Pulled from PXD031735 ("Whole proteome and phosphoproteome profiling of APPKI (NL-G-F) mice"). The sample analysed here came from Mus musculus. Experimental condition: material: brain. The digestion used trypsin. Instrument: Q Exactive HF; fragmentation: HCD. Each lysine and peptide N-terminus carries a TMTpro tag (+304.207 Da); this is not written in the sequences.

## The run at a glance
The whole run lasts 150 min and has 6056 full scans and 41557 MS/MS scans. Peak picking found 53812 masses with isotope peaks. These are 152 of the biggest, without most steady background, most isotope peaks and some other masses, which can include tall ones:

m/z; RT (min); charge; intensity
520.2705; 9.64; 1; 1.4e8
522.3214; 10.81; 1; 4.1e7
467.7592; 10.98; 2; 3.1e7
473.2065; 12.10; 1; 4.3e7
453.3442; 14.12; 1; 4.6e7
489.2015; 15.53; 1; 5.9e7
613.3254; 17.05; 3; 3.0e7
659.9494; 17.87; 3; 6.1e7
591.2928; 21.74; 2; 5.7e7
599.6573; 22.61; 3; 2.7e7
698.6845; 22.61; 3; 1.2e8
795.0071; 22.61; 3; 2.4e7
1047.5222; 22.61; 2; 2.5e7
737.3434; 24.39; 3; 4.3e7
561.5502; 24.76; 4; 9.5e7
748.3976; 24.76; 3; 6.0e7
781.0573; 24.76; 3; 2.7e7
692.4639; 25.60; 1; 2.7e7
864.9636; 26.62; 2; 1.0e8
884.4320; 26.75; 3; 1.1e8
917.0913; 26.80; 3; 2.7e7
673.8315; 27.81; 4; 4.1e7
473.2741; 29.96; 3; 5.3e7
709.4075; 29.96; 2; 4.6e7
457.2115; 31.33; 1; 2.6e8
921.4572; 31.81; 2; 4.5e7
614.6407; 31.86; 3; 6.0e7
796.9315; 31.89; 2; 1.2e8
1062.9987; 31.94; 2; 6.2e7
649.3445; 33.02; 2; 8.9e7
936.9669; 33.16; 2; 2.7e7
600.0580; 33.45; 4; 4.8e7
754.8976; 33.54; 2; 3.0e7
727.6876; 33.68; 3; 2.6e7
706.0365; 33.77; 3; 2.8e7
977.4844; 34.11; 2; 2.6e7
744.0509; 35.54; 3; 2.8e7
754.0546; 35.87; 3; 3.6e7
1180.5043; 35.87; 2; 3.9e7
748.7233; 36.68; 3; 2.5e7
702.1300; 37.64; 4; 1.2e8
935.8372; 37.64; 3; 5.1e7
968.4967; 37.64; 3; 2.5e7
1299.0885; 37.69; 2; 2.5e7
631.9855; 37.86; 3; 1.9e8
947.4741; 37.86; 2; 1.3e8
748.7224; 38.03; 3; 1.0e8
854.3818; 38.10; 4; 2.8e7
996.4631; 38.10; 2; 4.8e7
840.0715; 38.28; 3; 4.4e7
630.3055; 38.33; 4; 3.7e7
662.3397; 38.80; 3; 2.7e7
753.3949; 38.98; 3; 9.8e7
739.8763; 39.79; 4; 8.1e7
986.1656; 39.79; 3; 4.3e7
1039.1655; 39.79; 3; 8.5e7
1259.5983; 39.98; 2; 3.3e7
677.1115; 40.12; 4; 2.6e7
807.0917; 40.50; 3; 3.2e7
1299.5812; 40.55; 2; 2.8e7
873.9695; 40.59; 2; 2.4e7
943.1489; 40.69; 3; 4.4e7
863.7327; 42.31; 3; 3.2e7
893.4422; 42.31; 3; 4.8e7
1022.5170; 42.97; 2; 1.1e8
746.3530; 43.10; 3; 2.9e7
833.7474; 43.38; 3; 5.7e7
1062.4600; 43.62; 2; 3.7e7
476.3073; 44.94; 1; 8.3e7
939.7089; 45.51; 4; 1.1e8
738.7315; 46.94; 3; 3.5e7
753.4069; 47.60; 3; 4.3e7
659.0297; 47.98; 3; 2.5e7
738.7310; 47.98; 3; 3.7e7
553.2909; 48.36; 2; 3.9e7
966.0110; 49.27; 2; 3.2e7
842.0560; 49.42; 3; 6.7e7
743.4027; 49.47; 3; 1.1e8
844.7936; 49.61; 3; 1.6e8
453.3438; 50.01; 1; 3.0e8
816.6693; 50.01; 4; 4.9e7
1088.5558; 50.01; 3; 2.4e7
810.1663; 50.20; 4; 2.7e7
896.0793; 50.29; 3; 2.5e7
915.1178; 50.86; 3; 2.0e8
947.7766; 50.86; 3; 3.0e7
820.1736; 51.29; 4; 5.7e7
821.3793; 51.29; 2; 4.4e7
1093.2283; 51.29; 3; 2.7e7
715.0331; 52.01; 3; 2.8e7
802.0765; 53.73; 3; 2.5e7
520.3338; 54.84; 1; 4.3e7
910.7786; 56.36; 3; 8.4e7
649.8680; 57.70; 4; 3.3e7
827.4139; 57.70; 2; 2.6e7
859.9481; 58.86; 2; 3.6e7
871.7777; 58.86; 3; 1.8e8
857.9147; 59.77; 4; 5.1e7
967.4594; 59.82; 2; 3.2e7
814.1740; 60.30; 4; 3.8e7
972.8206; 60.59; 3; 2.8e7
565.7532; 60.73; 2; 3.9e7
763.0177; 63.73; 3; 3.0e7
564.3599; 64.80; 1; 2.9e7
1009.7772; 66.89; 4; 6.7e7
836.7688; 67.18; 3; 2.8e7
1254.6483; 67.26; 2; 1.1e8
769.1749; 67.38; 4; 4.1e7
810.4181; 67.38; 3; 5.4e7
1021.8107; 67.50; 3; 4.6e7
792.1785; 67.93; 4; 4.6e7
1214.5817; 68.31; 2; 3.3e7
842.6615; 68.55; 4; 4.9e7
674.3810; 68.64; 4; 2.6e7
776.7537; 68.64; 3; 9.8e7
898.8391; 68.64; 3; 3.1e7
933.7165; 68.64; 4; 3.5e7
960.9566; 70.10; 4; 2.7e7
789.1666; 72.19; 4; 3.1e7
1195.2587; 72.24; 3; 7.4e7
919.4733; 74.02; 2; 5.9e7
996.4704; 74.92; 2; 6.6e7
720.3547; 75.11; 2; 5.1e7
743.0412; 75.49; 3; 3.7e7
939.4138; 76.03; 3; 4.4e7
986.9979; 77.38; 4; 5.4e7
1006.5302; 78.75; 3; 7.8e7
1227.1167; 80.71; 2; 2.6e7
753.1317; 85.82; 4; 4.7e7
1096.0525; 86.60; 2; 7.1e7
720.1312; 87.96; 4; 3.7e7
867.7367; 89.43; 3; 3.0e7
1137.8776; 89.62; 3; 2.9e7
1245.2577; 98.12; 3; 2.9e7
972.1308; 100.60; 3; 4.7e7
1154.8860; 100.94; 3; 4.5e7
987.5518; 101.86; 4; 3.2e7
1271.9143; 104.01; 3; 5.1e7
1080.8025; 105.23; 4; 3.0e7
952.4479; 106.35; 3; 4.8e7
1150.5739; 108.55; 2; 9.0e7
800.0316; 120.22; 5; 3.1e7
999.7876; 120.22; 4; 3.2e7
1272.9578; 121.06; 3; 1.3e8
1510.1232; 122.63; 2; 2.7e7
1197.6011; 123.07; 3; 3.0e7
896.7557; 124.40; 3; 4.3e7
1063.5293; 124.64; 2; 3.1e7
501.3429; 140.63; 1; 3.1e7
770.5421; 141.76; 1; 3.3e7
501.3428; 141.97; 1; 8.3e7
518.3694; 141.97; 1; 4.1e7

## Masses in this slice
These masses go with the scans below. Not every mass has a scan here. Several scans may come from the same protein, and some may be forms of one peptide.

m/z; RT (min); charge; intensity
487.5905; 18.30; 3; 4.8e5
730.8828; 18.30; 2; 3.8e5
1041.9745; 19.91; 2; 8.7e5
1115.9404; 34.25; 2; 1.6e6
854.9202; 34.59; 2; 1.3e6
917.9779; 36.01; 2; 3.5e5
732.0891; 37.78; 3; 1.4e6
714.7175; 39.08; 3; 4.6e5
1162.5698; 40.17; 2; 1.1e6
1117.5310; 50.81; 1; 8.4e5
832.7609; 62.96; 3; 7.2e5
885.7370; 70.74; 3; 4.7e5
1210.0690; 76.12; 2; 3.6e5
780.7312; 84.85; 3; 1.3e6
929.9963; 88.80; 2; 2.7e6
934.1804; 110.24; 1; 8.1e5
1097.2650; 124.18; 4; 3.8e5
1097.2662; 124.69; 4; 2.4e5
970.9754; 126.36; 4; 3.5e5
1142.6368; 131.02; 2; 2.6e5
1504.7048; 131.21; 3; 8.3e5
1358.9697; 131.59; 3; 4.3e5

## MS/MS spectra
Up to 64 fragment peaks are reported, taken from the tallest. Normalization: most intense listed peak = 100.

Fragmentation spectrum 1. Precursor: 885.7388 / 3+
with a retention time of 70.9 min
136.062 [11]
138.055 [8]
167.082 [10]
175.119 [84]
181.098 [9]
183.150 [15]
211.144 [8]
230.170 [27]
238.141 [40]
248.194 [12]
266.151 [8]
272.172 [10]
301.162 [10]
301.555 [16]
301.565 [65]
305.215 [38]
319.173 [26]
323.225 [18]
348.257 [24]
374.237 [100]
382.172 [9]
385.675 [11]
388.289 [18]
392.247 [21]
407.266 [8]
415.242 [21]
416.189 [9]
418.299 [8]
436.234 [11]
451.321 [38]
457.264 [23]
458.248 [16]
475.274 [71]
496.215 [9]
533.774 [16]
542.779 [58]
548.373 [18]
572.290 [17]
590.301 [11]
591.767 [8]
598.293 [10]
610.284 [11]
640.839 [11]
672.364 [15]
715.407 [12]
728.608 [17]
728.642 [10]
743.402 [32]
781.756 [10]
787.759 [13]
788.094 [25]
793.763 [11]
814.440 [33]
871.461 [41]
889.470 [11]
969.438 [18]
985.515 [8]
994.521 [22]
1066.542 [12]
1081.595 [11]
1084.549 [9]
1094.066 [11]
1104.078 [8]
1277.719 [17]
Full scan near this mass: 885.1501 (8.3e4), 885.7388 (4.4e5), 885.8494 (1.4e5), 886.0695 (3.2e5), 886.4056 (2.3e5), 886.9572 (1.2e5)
Candidates, best first: {"S[+79.9663]PSGGAAGPLLT[+79.9663]PS[+79.9663]QSLDGSRR": "35%", "S[+79.9663]PSGGAAGPLLT[+79.9663]PSQS[+79.9663]LDGSRR": "25%", "SPS[+79.9663]GGAAGPLLT[+79.9663]PS[+79.9663]QSLDGSRR": "20%", "SPS[+79.9663]GGAAGPLLT[+79.9663]PSQS[+79.9663]LDGSRR": "15%"}
Fragment annotation for the leading candidate: 175.119 (y1+), 238.141 (y4++), 301.162 (int GSR), 305.215 (tag ion), 416.189 (int DGSR), 457.264 (y4-H2O+), 458.248 (y4-NH3+), 475.274 (y4+), 542.779 (y10-H3PO4++), 572.290 (y5-H2O+), 590.301 (y5+), 591.767 (y10++), 672.364 (b5-H3PO4+), 743.402 (b6-H3PO4+), 814.440 (b7-H3PO4+), 871.461 (b8-H3PO4+), 969.438 (b8+), 1081.595 (b10-H3PO4+), 1084.549 (y10-H3PO4+)

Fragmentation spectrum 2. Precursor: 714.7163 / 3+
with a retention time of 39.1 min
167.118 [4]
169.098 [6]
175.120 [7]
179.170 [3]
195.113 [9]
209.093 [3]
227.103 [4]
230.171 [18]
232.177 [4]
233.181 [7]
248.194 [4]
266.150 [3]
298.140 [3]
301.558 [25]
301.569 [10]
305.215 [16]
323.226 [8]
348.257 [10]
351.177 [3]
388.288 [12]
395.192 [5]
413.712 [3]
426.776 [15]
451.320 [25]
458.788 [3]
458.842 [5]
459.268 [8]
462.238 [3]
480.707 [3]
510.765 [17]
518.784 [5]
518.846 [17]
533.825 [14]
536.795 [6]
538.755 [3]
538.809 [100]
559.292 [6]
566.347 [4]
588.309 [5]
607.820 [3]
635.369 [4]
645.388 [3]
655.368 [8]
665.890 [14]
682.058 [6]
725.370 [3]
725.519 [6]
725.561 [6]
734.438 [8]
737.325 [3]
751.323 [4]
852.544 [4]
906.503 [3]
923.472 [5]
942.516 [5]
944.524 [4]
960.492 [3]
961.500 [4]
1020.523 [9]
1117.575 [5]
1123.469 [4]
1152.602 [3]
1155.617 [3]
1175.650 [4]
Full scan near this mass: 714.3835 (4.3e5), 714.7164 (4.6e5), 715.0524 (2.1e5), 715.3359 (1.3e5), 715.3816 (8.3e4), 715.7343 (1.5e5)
Candidates, best first: {"KDVDQDVS[+79.9663]DK picked at isotope +1": "99%"}
Fragment annotation: 305.215 (tag ion), 426.776 (b2++), 451.320 (y1+), 533.825 (b4++), 566.347 (y2+), 635.369 (y3-H3PO4+), 655.368 (b6++), 734.438 (y4-H3PO4+), 852.544 (b2+)

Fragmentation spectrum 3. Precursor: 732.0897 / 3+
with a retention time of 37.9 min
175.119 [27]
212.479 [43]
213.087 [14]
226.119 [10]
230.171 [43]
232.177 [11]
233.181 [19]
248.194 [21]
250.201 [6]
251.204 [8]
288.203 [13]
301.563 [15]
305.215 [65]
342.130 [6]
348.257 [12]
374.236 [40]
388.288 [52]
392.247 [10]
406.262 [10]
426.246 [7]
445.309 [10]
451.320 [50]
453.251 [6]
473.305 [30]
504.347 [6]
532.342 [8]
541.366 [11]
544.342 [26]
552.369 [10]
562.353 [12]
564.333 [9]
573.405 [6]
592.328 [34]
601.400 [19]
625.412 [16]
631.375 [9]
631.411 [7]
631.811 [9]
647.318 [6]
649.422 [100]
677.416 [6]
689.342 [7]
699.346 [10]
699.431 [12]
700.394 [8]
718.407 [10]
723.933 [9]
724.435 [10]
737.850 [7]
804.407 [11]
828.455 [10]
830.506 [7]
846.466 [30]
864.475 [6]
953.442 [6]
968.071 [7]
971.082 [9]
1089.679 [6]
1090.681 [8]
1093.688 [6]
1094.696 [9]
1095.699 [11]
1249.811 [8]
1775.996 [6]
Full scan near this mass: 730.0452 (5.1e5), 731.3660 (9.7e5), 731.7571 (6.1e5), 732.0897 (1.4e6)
Candidates, best first: {"SVAS[+79.9663]SQPAKPTK picked at isotope +1": "45%", "S[+79.9663]VASSQPAKPTK picked at isotope +1": "25%", "SVASS[+79.9663]QPAKPTK picked at isotope +1": "25%"}
Fragment annotation for the leading candidate: 305.215 (tag ion), 392.247 (b1+), 451.320 (y1+), 473.305 (b2-H2O+), 541.366 (y4++), 544.342 (b3-H2O+), 552.369 (y2+), 562.353 (b3+), 601.400 (int PAK), 625.412 (y6++), 631.375 (b4-H3PO4+), 631.411 (y3-H2O+), 649.422 (y3+), 718.407 (b5-H3PO4+), 723.933 (b9-H3PO4++), 724.435 (b9-H3PO4++ iso1), 846.466 (b6-H3PO4+), 1249.811 (y6+)

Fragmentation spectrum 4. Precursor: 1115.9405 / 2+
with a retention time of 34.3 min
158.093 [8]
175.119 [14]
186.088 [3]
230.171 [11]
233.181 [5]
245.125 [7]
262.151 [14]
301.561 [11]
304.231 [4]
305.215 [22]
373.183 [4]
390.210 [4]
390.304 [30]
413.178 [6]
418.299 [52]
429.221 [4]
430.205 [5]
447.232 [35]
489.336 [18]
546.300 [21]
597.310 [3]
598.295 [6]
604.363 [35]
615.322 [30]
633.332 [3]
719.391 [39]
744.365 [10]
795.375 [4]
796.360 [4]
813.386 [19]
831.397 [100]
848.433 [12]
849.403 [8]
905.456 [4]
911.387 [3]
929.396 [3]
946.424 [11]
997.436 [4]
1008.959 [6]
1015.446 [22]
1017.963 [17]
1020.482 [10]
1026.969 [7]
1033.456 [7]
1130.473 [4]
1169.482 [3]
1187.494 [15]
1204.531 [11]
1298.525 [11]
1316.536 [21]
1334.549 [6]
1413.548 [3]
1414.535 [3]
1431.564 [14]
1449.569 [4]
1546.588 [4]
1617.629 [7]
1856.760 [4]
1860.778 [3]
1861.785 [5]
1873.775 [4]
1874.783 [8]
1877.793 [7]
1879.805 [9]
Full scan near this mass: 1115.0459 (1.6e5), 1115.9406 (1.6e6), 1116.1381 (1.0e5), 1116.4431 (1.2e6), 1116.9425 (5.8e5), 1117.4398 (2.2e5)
Candidates, best first: {"LADDEGDS[+79.9663]DSES[+79.9663]VGQSR": "85%", "LADDEGDS[+79.9663]DS[+79.9663]ESVGQSR": "15%"}
Fragment annotation for the leading candidate: 158.093 (y1-NH3+), 175.119 (y1+), 186.088 (int GQ), 245.125 (y2-NH3+), 262.151 (y2+), 305.215 (tag ion), 373.183 (y3-NH3+), 390.210 (y3+), 390.304 (a1+), 418.299 (b1+), 429.221 (y4-H2O+), 430.205 (y4-NH3+), 447.232 (y4+), 489.336 (b2+), 546.300 (y5+), 604.363 (b3+), 615.322 (y6-H3PO4+), 719.391 (b4+), 744.365 (y7-H3PO4+), 831.397 (y8-H3PO4+), 848.433 (b5+), 905.456 (b6+), 946.424 (y9-H3PO4+), 1020.482 (b7+), 1204.531 (b9-H3PO4+)

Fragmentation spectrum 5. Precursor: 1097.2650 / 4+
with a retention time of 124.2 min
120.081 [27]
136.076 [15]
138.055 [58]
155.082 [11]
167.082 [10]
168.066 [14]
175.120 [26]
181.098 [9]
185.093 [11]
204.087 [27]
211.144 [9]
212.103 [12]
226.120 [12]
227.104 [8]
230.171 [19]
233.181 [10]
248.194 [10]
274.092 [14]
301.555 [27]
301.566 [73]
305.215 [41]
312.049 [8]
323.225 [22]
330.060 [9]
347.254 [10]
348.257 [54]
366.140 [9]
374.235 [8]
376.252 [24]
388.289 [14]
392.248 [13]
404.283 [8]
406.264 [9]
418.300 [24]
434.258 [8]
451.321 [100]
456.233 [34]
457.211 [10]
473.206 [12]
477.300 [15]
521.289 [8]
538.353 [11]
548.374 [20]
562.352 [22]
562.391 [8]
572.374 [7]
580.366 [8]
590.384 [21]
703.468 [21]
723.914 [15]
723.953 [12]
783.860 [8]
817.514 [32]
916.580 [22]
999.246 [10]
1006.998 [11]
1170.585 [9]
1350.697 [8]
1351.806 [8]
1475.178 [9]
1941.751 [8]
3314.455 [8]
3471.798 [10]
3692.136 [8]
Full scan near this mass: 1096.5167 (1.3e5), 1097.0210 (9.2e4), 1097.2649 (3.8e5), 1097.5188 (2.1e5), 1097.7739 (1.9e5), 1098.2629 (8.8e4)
Candidates, best first: {"ATLLNVPDLS[+79.9663]DS[+79.9663]IHSANASERDDISEIQSLASDHSGR picked at isotope +1": "10%", "ATLLNVPDLS[+79.9663]DSIHS[+79.9663]ANASERDDISEIQSLASDHSGR picked at isotope +1": "10%", "ATLLNVPDLS[+79.9663]DSIHSANAS[+79.9663]ERDDISEIQSLASDHSGR picked at isotope +1": "10%", "ATLLNVPDLSDS[+79.9663]IHS[+79.9663]ANASERDDISEIQSLASDHSGR picked at isotope +1": "10%"}
Fragment annotation for the leading candidate: 175.120 (y1+), 305.215 (tag ion), 348.257 (a1+), 376.252 (b1+), 456.233 (y4+), 477.300 (b2+), 562.391 (a3+), 572.374 (b3-H2O+), 590.384 (b3+), 703.468 (b4+), 817.514 (b5+), 916.580 (b6+), 1170.585 (y11+)

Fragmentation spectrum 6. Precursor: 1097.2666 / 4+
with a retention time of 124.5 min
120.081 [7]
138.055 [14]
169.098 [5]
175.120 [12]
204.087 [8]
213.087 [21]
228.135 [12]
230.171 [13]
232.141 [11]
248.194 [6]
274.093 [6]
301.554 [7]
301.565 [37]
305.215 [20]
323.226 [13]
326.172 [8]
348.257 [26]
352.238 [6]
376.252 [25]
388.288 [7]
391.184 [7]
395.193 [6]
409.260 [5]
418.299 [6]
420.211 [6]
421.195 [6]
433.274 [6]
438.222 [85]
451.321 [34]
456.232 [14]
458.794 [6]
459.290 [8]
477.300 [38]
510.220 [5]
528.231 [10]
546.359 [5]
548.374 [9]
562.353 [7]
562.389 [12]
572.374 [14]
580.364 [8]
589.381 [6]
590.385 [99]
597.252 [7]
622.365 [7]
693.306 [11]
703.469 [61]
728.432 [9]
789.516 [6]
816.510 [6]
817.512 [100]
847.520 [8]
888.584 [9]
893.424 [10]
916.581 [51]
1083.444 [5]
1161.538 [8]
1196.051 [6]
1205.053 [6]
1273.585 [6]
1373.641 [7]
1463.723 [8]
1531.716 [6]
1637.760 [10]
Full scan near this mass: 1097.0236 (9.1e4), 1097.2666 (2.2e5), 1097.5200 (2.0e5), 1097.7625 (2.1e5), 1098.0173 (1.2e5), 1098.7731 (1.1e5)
Candidates, best first: {"ATLLNVPDLS[+79.9663]DSIHSANASERDDISEIQSLAS[+79.9663]DHSGR picked at isotope +1": "5%", "ATLLNVPDLSDS[+79.9663]IHSANASERDDISEIQSLAS[+79.9663]DHSGR picked at isotope +1": "5%", "ATLLNVPDLS[+79.9663]DSIHSANASERDDISEIQS[+79.9663]LASDHSGR picked at isotope +1": "5%", "ATLLNVPDLSDSIHS[+79.9663]ANASERDDISEIQSLAS[+79.9663]DHSGR picked at isotope +1": "5%"}
Fragment annotation for the leading candidate: 175.120 (y1+), 213.087 (int PD), 228.135 (int LN), 232.141 (y2+), 305.215 (tag ion), 326.172 (int PDL), 348.257 (a1+), 376.252 (b1+), 438.222 (y4-H2O+), 456.232 (y4+), 459.290 (b2-H2O+), 477.300 (b2+), 562.389 (a3+), 572.374 (b3-H2O+), 590.385 (b3+), 703.469 (b4+), 789.516 (a5+), 817.512 (b5+), 888.584 (a6+), 916.581 (b6+)

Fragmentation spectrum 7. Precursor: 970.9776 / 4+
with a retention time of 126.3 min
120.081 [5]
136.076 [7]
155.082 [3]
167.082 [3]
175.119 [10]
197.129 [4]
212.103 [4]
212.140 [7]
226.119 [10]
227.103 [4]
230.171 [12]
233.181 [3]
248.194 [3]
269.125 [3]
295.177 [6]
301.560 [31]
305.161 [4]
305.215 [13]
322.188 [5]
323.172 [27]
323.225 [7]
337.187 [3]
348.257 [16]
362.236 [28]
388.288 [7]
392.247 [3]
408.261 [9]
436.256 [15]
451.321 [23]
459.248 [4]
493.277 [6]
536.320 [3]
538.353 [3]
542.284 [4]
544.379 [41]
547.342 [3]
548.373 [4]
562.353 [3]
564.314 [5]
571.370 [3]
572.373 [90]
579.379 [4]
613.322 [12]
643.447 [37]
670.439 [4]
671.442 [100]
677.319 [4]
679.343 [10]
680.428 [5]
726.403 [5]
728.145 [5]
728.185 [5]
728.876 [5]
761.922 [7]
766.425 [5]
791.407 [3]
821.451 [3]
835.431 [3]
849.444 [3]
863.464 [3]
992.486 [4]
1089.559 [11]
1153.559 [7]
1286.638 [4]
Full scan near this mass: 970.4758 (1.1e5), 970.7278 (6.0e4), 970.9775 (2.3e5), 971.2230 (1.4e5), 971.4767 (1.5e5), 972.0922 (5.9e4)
Candidates, best first: {"GPLVPPQIGADGLYSS[+79.9663]LPNGLGGT[+79.9663]PEHLAM[+15.9949]HFR picked at isotope +2": "25%", "GPLVPPQIGADGLYS[+79.9663]SLPNGLGGT[+79.9663]PEHLAM[+15.9949]HFR picked at isotope +2": "20%", "GPLVPPQIGADGLY[+79.9663]SSLPNGLGGT[+79.9663]PEHLAM[+15.9949]HFR picked at isotope +2": "20%", "GPLVPPQIGADGLYS[+79.9663]S[+79.9663]LPNGLGGTPEHLAM[+15.9949]HFR picked at isotope +2": "10%"}
Fragment annotation for the leading candidate: 120.081 (imm F), 136.076 (imm Y), 175.119 (y1+), 197.129 (int VP), 212.103 (int PN), 226.119 (int PQ), 227.103 (int PE), 269.125 (int PNG), 305.161 (y2-NH3+), 305.215 (tag ion), 322.188 (y2+), 323.172 (int PPQ), 362.236 (b1+), 436.256 (int PPQI), 459.248 (y3+), 493.277 (int PPQIG), 542.284 (y4-CH4SO+), 544.379 (a3+), 564.314 (int PPQIGA), 572.373 (b3+), 613.322 (y5-CH4SO+), 643.447 (a4+), 671.442 (b4+), 677.319 (y5+), 726.403 (y6-CH4SO+), 863.464 (y7-CH4SO+), 1089.559 (y9-CH4SO+), 1153.559 (y9+)

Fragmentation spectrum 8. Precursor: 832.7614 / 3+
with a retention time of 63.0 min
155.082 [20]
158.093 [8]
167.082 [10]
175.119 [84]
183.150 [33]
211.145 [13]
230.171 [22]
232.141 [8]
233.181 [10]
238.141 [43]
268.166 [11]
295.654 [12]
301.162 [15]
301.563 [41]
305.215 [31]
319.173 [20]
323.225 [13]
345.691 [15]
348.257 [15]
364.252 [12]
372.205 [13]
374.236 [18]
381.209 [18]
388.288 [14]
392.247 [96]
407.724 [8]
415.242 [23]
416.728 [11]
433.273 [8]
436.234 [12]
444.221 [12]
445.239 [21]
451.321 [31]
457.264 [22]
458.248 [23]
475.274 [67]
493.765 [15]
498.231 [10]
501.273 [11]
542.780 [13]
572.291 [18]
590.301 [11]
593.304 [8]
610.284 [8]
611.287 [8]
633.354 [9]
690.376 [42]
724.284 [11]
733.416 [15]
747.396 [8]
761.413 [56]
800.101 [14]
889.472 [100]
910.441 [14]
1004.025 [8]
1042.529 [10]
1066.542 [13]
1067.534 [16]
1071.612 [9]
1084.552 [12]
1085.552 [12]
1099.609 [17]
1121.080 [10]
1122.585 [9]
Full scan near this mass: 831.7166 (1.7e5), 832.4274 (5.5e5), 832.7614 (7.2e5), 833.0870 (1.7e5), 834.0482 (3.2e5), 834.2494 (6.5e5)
Candidates, best first: {"SPSGGAAGPLLTPSQS[+79.9663]LDGSRR picked at isotope +1": "45%", "SPSGGAAGPLLTPS[+79.9663]QSLDGSRR picked at isotope +1": "40%", "SPSGGAAGPLLT[+79.9663]PSQSLDGSRR picked at isotope +1": "10%"}
Fragment annotation for the leading candidate: 155.082 (int GP), 158.093 (y1-NH3+), 175.119 (y1+), 183.150 (int PL-CO), 211.145 (int PL), 238.141 (y4++), 268.166 (int GPL), 295.654 (y5++), 301.162 (int GSR), 305.215 (tag ion), 364.252 (a1+), 392.247 (b1+), 457.264 (y4-H2O+), 458.248 (y4-NH3+), 475.274 (y4+), 542.780 (y10-H3PO4++), 572.291 (y5-H2O+), 590.301 (y5+), 593.304 (y11-H3PO4++), 633.354 (b4+), 690.376 (b5+), 733.416 (a6+), 761.413 (b6+), 889.472 (b8+), 1071.612 (a10+), 1084.552 (y10-H3PO4+), 1085.552 (y10-H3PO4+ iso1), 1099.609 (b10+)

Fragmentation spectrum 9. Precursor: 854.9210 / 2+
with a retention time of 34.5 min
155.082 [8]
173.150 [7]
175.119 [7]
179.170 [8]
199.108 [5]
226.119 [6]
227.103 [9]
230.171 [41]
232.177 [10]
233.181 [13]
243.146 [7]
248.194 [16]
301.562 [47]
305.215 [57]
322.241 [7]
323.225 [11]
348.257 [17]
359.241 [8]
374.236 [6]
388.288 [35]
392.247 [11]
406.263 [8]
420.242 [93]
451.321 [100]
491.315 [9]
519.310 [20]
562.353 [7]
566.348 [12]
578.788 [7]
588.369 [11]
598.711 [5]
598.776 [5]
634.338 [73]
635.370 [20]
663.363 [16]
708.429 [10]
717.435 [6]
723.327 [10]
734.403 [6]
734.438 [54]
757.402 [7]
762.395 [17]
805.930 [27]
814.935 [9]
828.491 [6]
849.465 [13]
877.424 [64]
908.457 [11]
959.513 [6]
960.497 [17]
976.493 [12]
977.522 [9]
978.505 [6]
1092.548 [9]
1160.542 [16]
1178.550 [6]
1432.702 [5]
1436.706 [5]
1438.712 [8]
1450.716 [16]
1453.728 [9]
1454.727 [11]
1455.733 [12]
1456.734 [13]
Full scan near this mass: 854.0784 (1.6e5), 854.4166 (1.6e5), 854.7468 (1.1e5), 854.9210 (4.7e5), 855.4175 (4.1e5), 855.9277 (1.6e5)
Candidates, best first: {"DVDQDVS[+79.9663]DK": "99%"}
Fragment annotation: 305.215 (tag ion), 392.247 (a1+), 420.242 (b1+), 451.321 (y1+), 491.315 (a2+), 519.310 (b2+), 566.348 (y2+), 634.338 (b3+), 635.370 (y3-H3PO4+), 734.403 (a4+), 734.438 (y4-H3PO4+), 762.395 (b4+), 805.930 (p-H3PO4++), 849.465 (y5-H3PO4+), 877.424 (b5+), 976.493 (b6+), 977.522 (y6-H3PO4+), 1092.548 (y7-H3PO4+), 1160.542 (b8-H3PO4+)

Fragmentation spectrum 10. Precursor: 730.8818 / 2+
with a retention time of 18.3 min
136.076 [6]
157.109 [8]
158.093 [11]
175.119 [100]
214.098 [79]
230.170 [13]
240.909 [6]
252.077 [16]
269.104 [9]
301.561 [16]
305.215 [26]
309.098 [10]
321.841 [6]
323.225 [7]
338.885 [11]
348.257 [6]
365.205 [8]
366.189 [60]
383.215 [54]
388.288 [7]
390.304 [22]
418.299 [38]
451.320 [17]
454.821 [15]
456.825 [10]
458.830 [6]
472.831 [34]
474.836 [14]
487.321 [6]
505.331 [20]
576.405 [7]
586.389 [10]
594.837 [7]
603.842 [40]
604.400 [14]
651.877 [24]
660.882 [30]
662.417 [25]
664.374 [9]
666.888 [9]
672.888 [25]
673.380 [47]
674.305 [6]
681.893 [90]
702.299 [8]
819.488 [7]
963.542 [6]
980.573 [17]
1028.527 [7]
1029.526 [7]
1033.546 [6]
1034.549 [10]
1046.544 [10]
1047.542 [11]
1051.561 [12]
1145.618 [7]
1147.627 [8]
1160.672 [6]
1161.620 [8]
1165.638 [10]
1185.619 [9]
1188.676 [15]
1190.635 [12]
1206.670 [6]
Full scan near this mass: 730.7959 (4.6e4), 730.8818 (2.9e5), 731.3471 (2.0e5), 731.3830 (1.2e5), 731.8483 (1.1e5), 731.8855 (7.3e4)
Candidates, best first: {"LSVQSSGS[+79.9663]RR": "90%", "LSVQSS[+79.9663]GSRR": "5%"}
Fragment annotation for the leading candidate: 157.109 (y1-H2O+), 158.093 (y1-NH3+), 175.119 (y1+), 305.215 (tag ion), 390.304 (a1+), 418.299 (b1+), 487.321 (b2-H2O+), 505.331 (b2+), 576.405 (a3+), 586.389 (b3-H2O+), 594.837 (b9-H3PO4++), 604.400 (b3+), 681.893 (p-H3PO4++), 819.488 (b5+), 963.542 (b7+), 1188.676 (b9-H3PO4+)

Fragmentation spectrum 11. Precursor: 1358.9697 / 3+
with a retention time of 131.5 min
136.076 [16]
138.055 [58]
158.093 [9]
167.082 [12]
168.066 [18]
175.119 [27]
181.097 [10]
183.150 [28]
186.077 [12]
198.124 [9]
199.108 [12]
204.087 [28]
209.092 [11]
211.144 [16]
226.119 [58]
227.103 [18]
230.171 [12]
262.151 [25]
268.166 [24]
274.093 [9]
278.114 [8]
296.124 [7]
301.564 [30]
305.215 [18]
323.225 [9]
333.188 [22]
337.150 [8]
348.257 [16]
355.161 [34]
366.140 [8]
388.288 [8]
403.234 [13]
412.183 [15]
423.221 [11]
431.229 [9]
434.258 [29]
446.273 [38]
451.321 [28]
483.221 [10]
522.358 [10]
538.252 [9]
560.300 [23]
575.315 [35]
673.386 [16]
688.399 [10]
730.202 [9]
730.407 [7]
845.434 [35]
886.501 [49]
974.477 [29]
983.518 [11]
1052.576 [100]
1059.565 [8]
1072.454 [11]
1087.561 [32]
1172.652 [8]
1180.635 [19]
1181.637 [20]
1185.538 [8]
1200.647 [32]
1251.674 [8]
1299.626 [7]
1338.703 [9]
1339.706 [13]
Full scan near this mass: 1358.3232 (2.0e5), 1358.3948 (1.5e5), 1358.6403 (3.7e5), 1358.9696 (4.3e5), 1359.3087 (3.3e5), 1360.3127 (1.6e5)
Candidates, best first: {"EGS[+79.9663]LGDELLPLGYAEPEPQEGASAGAPS[+79.9663]PTLELASR picked at isotope +2": "99%"}
Fragment annotation: 136.076 (imm Y), 158.093 (y1-NH3+), 175.119 (y1+), 181.097 (int PT-H2O), 183.150 (int LP-CO), 198.124 (int PQ-CO), 199.108 (int PT), 209.092 (int EP-H2O), 211.144 (int LP), 226.119 (int PQ), 227.103 (int EP), 262.151 (y2+), 268.166 (int PLG), 305.215 (tag ion), 333.188 (y3+), 337.150 (int EPQ-H2O), 355.161 (int EPQ), 412.183 (int PQEG), 431.229 (int PLGY), 434.258 (b1+), 446.273 (y4+), 483.221 (int PQEGA), 560.300 (b3-H3PO4+), 575.315 (y5+), 673.386 (b4-H3PO4+), 688.399 (y6+), 730.407 (b5-H3PO4+), 845.434 (b6-H3PO4+), 886.501 (y8+), 974.477 (b7-H3PO4+), 1052.576 (y10-H3PO4+), 1072.454 (b7+), 1087.561 (b8-H3PO4+), 1180.635 (y12-H3PO4+), 1181.637 (y12-H3PO4+ iso1), 1185.538 (b8+), 1200.647 (b9-H3PO4+), 1251.674 (y13-H3PO4+), 1338.703 (y14-H3PO4+), 1339.706 (y14-H3PO4+ iso1)

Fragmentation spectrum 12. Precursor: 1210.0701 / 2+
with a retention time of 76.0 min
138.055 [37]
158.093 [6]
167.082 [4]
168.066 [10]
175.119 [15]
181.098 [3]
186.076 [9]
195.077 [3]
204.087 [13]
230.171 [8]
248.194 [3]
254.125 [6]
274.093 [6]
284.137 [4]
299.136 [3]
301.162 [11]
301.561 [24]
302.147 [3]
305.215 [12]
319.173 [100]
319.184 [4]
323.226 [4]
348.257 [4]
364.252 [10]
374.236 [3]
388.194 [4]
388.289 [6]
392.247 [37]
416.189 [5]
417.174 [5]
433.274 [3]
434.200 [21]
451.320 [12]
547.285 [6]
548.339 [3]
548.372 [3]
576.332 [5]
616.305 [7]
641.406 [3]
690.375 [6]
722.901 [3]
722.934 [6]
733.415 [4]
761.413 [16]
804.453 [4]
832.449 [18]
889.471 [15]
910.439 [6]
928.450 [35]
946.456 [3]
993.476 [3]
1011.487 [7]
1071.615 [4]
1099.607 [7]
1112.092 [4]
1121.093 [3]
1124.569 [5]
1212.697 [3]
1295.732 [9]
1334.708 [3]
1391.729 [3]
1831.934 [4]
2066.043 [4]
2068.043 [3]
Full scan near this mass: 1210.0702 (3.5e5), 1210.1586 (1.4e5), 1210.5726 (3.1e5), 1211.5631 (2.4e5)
Candidates, best first: {"SPSGGAAGPLLT[+79.9663]PSQS[+79.9663]LDGSR": "85%", "SPSGGAAGPLLT[+79.9663]PS[+79.9663]QSLDGSR": "15%"}
Fragment annotation for the leading candidate: 158.093 (y1-NH3+), 175.119 (y1+), 299.136 (int PSGG), 301.162 (y3-H2O+), 302.147 (y3-NH3+), 305.215 (tag ion), 319.173 (y3+), 364.252 (a1+), 392.247 (b1+), 416.189 (y4-H2O+), 417.174 (y4-NH3+), 434.200 (y4+), 547.285 (y5+), 548.339 (a3+), 576.332 (b3+), 616.305 (y6-H3PO4+), 690.375 (b5+), 733.415 (a6+), 761.413 (b6+), 804.453 (a7+), 832.449 (b7+), 889.471 (b8+), 928.450 (y9-H3PO4+), 1071.615 (a10+), 1099.607 (b10+), 1212.697 (b11+), 1295.732 (b12-H3PO4+)

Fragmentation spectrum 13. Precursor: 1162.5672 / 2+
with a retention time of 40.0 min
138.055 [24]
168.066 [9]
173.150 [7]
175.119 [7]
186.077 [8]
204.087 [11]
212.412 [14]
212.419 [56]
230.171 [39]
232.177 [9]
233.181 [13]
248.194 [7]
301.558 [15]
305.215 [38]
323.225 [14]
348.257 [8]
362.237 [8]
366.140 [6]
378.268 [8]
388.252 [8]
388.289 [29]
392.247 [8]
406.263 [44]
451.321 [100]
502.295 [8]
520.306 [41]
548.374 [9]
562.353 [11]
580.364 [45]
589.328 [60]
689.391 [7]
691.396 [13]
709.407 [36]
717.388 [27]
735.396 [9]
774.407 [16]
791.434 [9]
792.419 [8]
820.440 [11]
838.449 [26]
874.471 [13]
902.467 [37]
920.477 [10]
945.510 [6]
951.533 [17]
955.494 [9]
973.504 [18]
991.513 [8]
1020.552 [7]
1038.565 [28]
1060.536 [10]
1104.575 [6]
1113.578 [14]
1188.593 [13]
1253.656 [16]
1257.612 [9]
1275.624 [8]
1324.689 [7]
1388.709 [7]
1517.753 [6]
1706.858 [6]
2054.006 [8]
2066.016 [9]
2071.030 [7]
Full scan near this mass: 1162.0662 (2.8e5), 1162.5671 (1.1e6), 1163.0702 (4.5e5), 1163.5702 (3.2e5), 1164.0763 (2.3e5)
Candidates, best first: {"TNS[+79.9663]QGQASQSLEEEK": "80%", "TNSQGQAS[+79.9663]QSLEEEK": "15%"}
Fragment annotation for the leading candidate: 305.215 (tag ion), 378.268 (a1+), 406.263 (b1+), 451.321 (y1+), 502.295 (b2-H2O+), 520.306 (b2+), 562.353 (y2-H2O+), 580.364 (y2+), 589.328 (b3-H3PO4+), 691.396 (y3-H2O+), 709.407 (y3+), 717.388 (b4-H3PO4+), 774.407 (b5-H3PO4+), 820.440 (y4-H2O+), 838.449 (y4+), 902.467 (b6-H3PO4+), 951.533 (y5+), 973.504 (b7-H3PO4+), 1020.552 (y6-H2O+), 1038.565 (y6+), 1060.536 (b8-H3PO4+), 1113.578 (p-H3PO4++), 1188.593 (b9-H3PO4+), 1253.656 (y8+), 1275.624 (b10-H3PO4+), 1324.689 (y9+), 1388.709 (b11-H3PO4+), 1517.753 (b12-H3PO4+), 1706.858 (y13-H3PO4+)

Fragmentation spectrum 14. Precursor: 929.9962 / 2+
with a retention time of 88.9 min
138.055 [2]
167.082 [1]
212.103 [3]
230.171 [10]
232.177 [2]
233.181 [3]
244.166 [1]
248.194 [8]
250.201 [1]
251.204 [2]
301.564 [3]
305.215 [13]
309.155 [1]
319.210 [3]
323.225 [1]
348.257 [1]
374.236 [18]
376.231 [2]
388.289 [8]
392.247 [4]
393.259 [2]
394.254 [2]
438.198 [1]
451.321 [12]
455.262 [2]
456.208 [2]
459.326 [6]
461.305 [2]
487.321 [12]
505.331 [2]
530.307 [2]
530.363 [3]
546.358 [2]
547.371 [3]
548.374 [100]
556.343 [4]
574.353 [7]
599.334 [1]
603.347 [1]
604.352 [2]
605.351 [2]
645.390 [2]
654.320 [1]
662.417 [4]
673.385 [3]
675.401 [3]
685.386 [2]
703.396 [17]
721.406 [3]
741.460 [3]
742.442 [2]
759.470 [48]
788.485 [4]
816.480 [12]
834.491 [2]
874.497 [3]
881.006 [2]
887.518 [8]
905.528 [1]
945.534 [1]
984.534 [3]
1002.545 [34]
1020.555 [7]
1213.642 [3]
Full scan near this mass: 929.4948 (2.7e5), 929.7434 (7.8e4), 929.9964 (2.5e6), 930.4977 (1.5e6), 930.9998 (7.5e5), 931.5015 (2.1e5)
Candidates, best first: {"SLS[+79.9663]ELADPNPK": "98%"}
Fragment annotation: 212.103 (int PN), 305.215 (tag ion), 309.155 (int PNP), 392.247 (b1+), 451.321 (y1+), 487.321 (b2-H2O+), 505.331 (b2+), 530.363 (y2-H2O+), 548.374 (y2+), 574.353 (b3-H3PO4+), 645.390 (y3-NH3+), 654.320 (b3-H2O+), 662.417 (y3+), 685.386 (y10-H3PO4++), 703.396 (b4-H3PO4+), 741.460 (y4-H2O+), 742.442 (y4-NH3+), 759.470 (y4+), 816.480 (b5-H3PO4+), 874.497 (y5+), 881.006 (p-H3PO4++), 887.518 (b6-H3PO4+), 945.534 (y6+), 1002.545 (b7-H3PO4+), 1213.642 (b9-H3PO4+)

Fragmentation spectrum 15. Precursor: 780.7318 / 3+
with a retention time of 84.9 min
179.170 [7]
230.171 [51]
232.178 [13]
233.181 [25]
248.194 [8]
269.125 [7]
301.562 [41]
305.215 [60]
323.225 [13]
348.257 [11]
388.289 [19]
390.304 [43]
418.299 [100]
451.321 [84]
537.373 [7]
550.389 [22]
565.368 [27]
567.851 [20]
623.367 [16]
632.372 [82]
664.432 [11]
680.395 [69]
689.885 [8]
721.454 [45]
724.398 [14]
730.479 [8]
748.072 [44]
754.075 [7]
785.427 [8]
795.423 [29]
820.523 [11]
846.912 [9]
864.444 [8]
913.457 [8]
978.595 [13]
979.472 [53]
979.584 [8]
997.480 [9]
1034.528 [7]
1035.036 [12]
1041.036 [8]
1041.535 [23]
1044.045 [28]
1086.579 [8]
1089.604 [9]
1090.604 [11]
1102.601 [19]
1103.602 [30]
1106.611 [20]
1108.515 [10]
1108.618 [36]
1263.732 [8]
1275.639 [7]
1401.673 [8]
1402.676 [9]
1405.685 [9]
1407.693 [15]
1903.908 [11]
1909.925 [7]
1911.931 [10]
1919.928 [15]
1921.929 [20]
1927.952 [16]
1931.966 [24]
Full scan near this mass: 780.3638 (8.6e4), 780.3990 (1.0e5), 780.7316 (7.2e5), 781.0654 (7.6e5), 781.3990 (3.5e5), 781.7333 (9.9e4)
Candidates, best first: {"LFDDS[+79.9663]DERGTVGNVK": "99%"}
Fragment annotation: 305.215 (tag ion), 390.304 (a1+), 418.299 (b1+), 451.321 (y1+), 537.373 (a2+), 550.389 (y2+), 565.368 (b2+), 567.851 (y8++), 623.367 (y9-H2O++), 632.372 (y9++), 664.432 (y3+), 680.395 (b3+), 689.885 (y10++), 721.454 (y4+), 724.398 (y11-H3PO4++), 748.072 (p-H3PO4+++), 795.423 (b4+), 820.523 (y5+), 846.912 (b13-H3PO4++), 864.444 (b5-H3PO4+), 978.595 (y7+), 979.472 (b6-H3PO4+), 1108.515 (b7-H3PO4+), 1263.732 (y9+)

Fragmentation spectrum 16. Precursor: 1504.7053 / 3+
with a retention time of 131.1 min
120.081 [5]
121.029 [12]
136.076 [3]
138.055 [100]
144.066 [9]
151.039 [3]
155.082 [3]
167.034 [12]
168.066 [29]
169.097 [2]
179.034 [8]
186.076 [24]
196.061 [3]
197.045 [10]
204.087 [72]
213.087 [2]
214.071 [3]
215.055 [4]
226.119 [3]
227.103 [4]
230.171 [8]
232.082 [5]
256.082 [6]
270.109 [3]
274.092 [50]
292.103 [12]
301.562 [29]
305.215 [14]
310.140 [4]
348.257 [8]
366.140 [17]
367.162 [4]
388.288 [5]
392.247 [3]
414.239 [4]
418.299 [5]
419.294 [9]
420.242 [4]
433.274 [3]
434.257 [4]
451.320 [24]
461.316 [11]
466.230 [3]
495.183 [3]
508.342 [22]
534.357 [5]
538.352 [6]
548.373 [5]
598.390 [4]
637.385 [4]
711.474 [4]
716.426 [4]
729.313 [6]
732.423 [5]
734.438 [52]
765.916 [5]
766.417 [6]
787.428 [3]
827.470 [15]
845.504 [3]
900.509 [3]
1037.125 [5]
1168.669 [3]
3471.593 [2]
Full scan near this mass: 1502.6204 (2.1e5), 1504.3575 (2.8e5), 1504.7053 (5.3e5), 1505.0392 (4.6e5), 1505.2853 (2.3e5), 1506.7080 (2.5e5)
Candidates, best first: {"RPPGDVLETFNFLENADDS[+79.9663]DEEENDMIEGIPEGK picked at isotope +2": "55%"}
Fragment annotation: 120.081 (imm F), 270.109 (int PGD), 305.215 (tag ion), 367.162 (int PPGD), 414.239 (b5++), 451.320 (y1+), 461.316 (b1+), 466.230 (int PPGDV), 508.342 (y2+), 637.385 (y3+), 716.426 (y4-H2O+), 734.438 (y4+), 765.916 (b11++), 766.417 (b11++ iso1), 827.470 (b5+), 1168.669 (b8+)

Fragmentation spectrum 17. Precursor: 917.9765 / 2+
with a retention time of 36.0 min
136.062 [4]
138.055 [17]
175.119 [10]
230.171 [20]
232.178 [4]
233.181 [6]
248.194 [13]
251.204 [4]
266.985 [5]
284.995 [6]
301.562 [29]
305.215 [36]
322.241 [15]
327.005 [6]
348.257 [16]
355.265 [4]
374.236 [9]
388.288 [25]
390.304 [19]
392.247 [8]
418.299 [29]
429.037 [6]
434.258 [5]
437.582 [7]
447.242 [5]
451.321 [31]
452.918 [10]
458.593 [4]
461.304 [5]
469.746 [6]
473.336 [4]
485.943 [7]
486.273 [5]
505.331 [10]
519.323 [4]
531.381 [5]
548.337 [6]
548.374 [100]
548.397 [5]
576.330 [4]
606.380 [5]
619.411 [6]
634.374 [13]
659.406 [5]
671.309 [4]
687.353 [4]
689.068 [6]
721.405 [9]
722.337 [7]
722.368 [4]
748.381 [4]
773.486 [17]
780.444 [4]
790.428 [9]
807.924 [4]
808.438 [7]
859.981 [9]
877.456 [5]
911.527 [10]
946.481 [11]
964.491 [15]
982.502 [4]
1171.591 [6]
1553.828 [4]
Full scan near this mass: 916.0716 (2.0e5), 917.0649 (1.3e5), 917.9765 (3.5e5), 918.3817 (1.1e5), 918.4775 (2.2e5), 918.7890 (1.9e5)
Candidates, best first: {"LSESSSS[+79.9663]PQPK": "80%", "LSESSS[+79.9663]SPQPK": "15%"}
Fragment annotation for the leading candidate: 305.215 (tag ion), 390.304 (a1+), 418.299 (b1+), 451.321 (y1+), 505.331 (b2+), 548.374 (y2+), 606.380 (a3+), 634.374 (b3+), 659.406 (y3-NH3+), 721.405 (b4+), 773.486 (y4+), 780.444 (a5+), 790.428 (b5-H2O+), 808.438 (b5+), 877.456 (b6-H2O+), 964.491 (b7-H3PO4+)

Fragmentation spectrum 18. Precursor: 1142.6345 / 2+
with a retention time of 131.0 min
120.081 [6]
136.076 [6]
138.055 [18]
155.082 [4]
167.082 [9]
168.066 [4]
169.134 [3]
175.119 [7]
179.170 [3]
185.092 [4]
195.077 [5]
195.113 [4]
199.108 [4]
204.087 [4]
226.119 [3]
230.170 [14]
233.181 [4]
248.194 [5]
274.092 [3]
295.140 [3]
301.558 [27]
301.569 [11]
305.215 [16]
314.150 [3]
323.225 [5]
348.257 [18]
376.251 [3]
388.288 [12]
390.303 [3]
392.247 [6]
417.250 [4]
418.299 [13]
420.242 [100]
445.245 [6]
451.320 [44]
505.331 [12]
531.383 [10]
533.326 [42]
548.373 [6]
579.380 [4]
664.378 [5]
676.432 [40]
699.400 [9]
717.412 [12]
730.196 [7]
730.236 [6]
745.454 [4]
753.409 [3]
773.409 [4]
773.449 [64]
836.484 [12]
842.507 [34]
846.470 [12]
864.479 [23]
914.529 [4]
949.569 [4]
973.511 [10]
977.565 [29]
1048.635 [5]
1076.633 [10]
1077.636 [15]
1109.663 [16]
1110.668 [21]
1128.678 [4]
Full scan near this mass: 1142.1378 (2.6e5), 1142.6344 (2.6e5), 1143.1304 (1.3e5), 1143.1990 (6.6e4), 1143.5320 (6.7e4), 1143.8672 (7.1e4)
Candidates, best first: {"DLPSFLVPGLPS[+79.9663]PQK picked at isotope +1": "99%"}
Fragment annotation: 120.081 (imm F), 155.082 (int PG), 167.082 (int PS-H2O), 185.092 (int PS), 226.119 (int PQ), 305.215 (tag ion), 392.247 (a1+), 420.242 (b1+), 445.245 (int LPSF), 451.320 (y1+), 505.331 (a2+), 533.326 (b2+), 579.380 (y2+), 676.432 (y3+), 699.400 (b4-H2O+), 717.412 (b4+), 745.454 (y4-H3PO4+), 836.484 (a5+), 842.507 (y5-H3PO4+), 846.470 (b5-H2O+), 864.479 (b5+), 949.569 (a6+), 977.565 (b6+), 1048.635 (a7+), 1076.633 (b7+), 1077.636 (b7+ iso1), 1109.663 (y8-H3PO4+), 1110.668 (y8-H3PO4+ iso1)

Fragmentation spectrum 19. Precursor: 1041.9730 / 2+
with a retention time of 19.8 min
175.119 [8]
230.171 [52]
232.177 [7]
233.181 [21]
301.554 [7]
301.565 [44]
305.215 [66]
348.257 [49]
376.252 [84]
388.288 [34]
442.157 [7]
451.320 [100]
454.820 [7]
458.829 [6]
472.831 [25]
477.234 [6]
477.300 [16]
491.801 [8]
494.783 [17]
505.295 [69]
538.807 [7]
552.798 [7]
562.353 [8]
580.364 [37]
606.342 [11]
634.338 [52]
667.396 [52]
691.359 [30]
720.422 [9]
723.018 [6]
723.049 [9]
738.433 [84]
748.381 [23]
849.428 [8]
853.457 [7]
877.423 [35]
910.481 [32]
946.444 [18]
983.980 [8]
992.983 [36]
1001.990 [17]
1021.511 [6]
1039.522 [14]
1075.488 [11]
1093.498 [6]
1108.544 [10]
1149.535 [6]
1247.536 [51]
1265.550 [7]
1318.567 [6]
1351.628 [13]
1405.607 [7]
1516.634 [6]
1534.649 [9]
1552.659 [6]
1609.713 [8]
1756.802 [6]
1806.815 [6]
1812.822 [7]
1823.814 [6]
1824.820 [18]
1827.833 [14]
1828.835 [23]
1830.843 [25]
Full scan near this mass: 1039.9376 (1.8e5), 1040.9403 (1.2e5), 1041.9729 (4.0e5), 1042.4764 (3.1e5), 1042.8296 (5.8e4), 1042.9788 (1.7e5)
Candidates, best first: {"AEEGGES[+79.9663]EGDASEK": "99%"}
Fragment annotation: 305.215 (tag ion), 348.257 (a1+), 376.252 (b1+), 451.320 (y1+), 477.300 (a2+), 505.295 (b2+), 562.353 (y2-H2O+), 580.364 (y2+), 606.342 (a3+), 634.338 (b3+), 667.396 (y3+), 691.359 (b4+), 720.422 (y4-H2O+), 738.433 (y4+), 748.381 (b5+), 849.428 (a6+), 853.457 (y5+), 877.423 (b6+), 910.481 (y6+), 946.444 (b7-H3PO4+), 992.983 (p-H3PO4++), 1021.511 (y7-H2O+), 1039.522 (y7+), 1075.488 (b8-H3PO4+), 1108.544 (y8-H3PO4+), 1247.536 (b10-H3PO4+), 1318.567 (b11-H3PO4+), 1351.628 (y11-H3PO4+), 1405.607 (b12-H3PO4+), 1534.649 (b13-H3PO4+), 1609.713 (y13-H3PO4+)

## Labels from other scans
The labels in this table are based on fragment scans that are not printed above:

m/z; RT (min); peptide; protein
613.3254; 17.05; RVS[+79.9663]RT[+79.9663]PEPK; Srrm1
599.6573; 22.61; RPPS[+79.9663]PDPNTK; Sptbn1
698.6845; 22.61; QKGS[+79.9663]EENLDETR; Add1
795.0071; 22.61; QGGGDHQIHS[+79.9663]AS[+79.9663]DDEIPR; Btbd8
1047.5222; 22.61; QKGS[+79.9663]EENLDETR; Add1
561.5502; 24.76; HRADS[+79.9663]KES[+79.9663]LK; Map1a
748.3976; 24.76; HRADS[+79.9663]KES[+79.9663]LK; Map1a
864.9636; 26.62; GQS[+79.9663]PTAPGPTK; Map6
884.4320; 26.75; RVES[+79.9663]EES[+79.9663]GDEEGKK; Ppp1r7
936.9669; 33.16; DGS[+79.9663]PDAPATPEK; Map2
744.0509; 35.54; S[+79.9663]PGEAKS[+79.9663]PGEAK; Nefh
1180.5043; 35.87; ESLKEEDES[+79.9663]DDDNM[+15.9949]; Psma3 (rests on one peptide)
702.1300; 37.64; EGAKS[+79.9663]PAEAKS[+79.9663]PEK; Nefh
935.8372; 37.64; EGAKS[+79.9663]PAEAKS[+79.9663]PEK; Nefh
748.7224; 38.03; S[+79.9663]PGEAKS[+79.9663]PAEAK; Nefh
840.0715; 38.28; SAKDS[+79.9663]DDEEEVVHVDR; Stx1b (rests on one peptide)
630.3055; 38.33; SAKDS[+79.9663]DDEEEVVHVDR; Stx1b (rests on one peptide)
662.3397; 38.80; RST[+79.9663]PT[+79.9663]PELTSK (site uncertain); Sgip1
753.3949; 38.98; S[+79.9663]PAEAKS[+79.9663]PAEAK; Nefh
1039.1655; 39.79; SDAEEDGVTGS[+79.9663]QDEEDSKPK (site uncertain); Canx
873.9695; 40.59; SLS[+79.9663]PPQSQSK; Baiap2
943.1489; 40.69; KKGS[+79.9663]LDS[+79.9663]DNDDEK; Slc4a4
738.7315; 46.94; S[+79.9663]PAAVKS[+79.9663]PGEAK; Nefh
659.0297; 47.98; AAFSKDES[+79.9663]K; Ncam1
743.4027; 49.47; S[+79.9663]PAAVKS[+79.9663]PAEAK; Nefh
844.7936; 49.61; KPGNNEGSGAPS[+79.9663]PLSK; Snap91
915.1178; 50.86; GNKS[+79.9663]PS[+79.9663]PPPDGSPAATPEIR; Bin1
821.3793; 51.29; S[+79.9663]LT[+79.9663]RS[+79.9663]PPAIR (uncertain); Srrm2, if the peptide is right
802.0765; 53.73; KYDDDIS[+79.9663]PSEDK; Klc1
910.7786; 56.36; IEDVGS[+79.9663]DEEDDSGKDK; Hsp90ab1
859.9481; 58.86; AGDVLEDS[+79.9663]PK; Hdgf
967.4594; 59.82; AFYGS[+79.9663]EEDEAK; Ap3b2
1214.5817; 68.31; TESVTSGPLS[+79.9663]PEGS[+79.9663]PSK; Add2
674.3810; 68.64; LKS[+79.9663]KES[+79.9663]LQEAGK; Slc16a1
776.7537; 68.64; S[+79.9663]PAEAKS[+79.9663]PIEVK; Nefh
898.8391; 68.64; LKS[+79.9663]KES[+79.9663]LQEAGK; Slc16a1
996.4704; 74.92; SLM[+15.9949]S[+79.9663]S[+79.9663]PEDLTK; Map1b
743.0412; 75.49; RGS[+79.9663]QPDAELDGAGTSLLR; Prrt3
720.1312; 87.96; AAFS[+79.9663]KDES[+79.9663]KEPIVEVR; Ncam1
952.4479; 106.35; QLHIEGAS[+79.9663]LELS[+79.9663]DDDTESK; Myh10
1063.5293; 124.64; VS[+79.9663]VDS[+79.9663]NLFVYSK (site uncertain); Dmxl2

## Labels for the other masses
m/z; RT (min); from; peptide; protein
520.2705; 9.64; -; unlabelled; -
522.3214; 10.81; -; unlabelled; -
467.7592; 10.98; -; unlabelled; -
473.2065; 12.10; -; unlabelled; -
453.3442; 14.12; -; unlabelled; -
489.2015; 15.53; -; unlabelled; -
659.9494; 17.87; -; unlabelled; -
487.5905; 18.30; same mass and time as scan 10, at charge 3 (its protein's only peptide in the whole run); LSVQSSGS[+79.9663]RR (site uncertain); Exoc1 (rests on one peptide)
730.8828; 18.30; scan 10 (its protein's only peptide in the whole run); LSVQSSGS[+79.9663]RR (site uncertain); Exoc1 (rests on one peptide)
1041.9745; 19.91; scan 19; AEEGGES[+79.9663]EGDASEK; Htatsf1
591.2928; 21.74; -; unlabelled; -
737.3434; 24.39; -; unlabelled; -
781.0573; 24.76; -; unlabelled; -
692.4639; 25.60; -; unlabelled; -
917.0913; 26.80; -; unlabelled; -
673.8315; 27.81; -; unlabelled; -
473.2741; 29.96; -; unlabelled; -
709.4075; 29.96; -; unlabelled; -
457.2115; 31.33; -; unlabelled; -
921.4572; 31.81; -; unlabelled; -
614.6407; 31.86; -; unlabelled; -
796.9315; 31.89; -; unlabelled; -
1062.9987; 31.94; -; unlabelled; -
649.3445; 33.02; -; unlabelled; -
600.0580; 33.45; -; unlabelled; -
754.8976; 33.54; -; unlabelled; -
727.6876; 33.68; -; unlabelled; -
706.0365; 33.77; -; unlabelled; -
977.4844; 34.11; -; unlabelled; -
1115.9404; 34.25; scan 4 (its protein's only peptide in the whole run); LADDEGDS[+79.9663]DSES[+79.9663]VGQSR (site uncertain); Baz1b (rests on one peptide)
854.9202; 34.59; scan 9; DVDQDVS[+79.9663]DK; Htatsf1
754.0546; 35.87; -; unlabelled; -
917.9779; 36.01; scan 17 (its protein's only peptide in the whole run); LSESSSS[+79.9663]PQPK (site uncertain); Msl3 (rests on one peptide)
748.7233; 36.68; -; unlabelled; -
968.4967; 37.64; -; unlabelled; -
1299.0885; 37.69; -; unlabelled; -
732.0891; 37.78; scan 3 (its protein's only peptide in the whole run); SVAS[+79.9663]SQPAKPTK picked at isotope +1 (site uncertain); Tjp1 (rests on one peptide)
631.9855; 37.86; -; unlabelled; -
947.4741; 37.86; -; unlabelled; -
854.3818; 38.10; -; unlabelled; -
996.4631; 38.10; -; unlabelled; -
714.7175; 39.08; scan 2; KDVDQDVS[+79.9663]DK picked at isotope +1; Htatsf1
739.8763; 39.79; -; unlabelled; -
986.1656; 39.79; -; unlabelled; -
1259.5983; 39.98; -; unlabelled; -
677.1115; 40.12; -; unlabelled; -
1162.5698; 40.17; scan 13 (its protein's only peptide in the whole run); TNS[+79.9663]QGQASQSLEEEK (site uncertain); Zfyve19 (rests on one peptide)
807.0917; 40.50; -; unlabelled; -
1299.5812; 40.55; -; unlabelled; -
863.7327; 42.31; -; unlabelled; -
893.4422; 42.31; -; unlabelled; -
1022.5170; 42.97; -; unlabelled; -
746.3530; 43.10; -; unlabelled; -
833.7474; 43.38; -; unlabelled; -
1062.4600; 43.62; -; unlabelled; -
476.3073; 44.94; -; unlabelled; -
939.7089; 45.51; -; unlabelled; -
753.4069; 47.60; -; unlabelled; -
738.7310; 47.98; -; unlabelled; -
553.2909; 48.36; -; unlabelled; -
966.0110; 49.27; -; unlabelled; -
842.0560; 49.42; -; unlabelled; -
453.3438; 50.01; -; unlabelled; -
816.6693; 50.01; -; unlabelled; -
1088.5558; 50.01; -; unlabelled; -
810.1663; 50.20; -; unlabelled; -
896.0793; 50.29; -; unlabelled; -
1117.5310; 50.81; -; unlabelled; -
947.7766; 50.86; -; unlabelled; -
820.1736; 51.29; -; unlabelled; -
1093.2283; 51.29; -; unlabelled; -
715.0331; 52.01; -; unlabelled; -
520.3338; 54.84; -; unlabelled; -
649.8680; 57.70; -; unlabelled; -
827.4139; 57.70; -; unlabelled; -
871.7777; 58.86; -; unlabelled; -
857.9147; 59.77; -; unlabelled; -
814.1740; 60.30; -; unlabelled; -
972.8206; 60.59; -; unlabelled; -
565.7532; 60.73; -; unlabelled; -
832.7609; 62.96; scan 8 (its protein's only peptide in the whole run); SPSGGAAGPLLTPSQS[+79.9663]LDGSRR picked at isotope +1 (site uncertain); Kctd12 (rests on one peptide)
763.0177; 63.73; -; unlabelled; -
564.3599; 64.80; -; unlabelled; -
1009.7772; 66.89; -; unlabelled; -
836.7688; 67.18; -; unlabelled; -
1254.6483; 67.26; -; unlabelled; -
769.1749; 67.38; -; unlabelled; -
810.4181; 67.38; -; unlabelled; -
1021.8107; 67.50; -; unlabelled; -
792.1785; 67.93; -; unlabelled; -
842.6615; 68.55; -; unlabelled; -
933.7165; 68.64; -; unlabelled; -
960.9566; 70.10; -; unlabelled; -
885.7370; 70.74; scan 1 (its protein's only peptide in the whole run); S[+79.9663]PSGGAAGPLLT[+79.9663]PS[+79.9663]QSLDGSRR (site uncertain); Kctd12 (rests on one peptide)
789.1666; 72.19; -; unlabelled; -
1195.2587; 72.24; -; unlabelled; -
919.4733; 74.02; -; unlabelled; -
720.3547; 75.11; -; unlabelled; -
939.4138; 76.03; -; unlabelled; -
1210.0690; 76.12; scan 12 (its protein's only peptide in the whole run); SPSGGAAGPLLT[+79.9663]PSQS[+79.9663]LDGSR (site uncertain); Kctd12 (rests on one peptide)
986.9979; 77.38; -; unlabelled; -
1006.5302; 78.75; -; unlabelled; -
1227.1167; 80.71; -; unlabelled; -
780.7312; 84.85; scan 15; LFDDS[+79.9663]DERGTVGNVK; Htatsf1
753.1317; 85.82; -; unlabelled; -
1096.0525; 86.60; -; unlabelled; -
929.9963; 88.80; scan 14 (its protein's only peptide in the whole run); SLS[+79.9663]ELADPNPK; Psd (rests on one peptide)
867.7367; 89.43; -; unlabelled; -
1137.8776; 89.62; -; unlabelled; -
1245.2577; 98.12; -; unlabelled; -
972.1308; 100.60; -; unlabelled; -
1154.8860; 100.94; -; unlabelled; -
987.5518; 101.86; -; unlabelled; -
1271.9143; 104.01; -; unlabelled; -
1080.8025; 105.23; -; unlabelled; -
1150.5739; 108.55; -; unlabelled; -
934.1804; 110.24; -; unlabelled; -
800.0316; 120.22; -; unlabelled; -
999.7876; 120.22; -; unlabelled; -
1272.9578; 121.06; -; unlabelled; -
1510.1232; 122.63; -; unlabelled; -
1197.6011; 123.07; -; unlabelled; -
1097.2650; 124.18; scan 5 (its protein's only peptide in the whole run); ATLLNVPDLS[+79.9663]DS[+79.9663]IHSANASERDDISEIQSLASDHSGR picked at isotope +1 (only a guess); Tjp1, if the peptide is right (rests on one peptide)
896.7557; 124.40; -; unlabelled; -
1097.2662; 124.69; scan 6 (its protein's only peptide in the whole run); ATLLNVPDLS[+79.9663]DSIHSANASERDDISEIQSLAS[+79.9663]DHSGR picked at isotope +1 (only a guess); Tjp1, if the peptide is right (rests on one peptide)
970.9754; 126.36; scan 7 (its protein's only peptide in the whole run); GPLVPPQIGADGLYSS[+79.9663]LPNGLGGT[+79.9663]PEHLAM[+15.9949]HFR picked at isotope +2 (only a guess); Psd, if the peptide is right (rests on one peptide)
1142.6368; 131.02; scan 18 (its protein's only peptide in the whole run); DLPSFLVPGLPS[+79.9663]PQK picked at isotope +1; Cracd (rests on one peptide)
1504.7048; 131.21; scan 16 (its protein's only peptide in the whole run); RPPGDVLETFNFLENADDS[+79.9663]DEEENDMIEGIPEGK picked at isotope +2 (uncertain); Strn3, if the peptide is right (rests on one peptide)
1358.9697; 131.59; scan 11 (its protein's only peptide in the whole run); EGS[+79.9663]LGDELLPLGYAEPEPQEGASAGAPS[+79.9663]PTLELASR picked at isotope +2; Kctd12 (rests on one peptide)
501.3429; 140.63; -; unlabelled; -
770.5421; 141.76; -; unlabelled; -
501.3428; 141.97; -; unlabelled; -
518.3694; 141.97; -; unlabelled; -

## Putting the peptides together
- Scans 1, 8, 11 and 12: 3 peptides of BTB/POZ domain-containing protein KCTD12 (Kctd12, Q6WVG3). These scans cover residues 151-208 of its 327 residues.
- Scans 2, 9, 15 and 19: 4 peptides of 17S U2 SnRNP complex component HTATSF1 (Htatsf1, Q8BGC0). These scans cover residues 435-448, 571-580 and 720-734 of its 757 residues.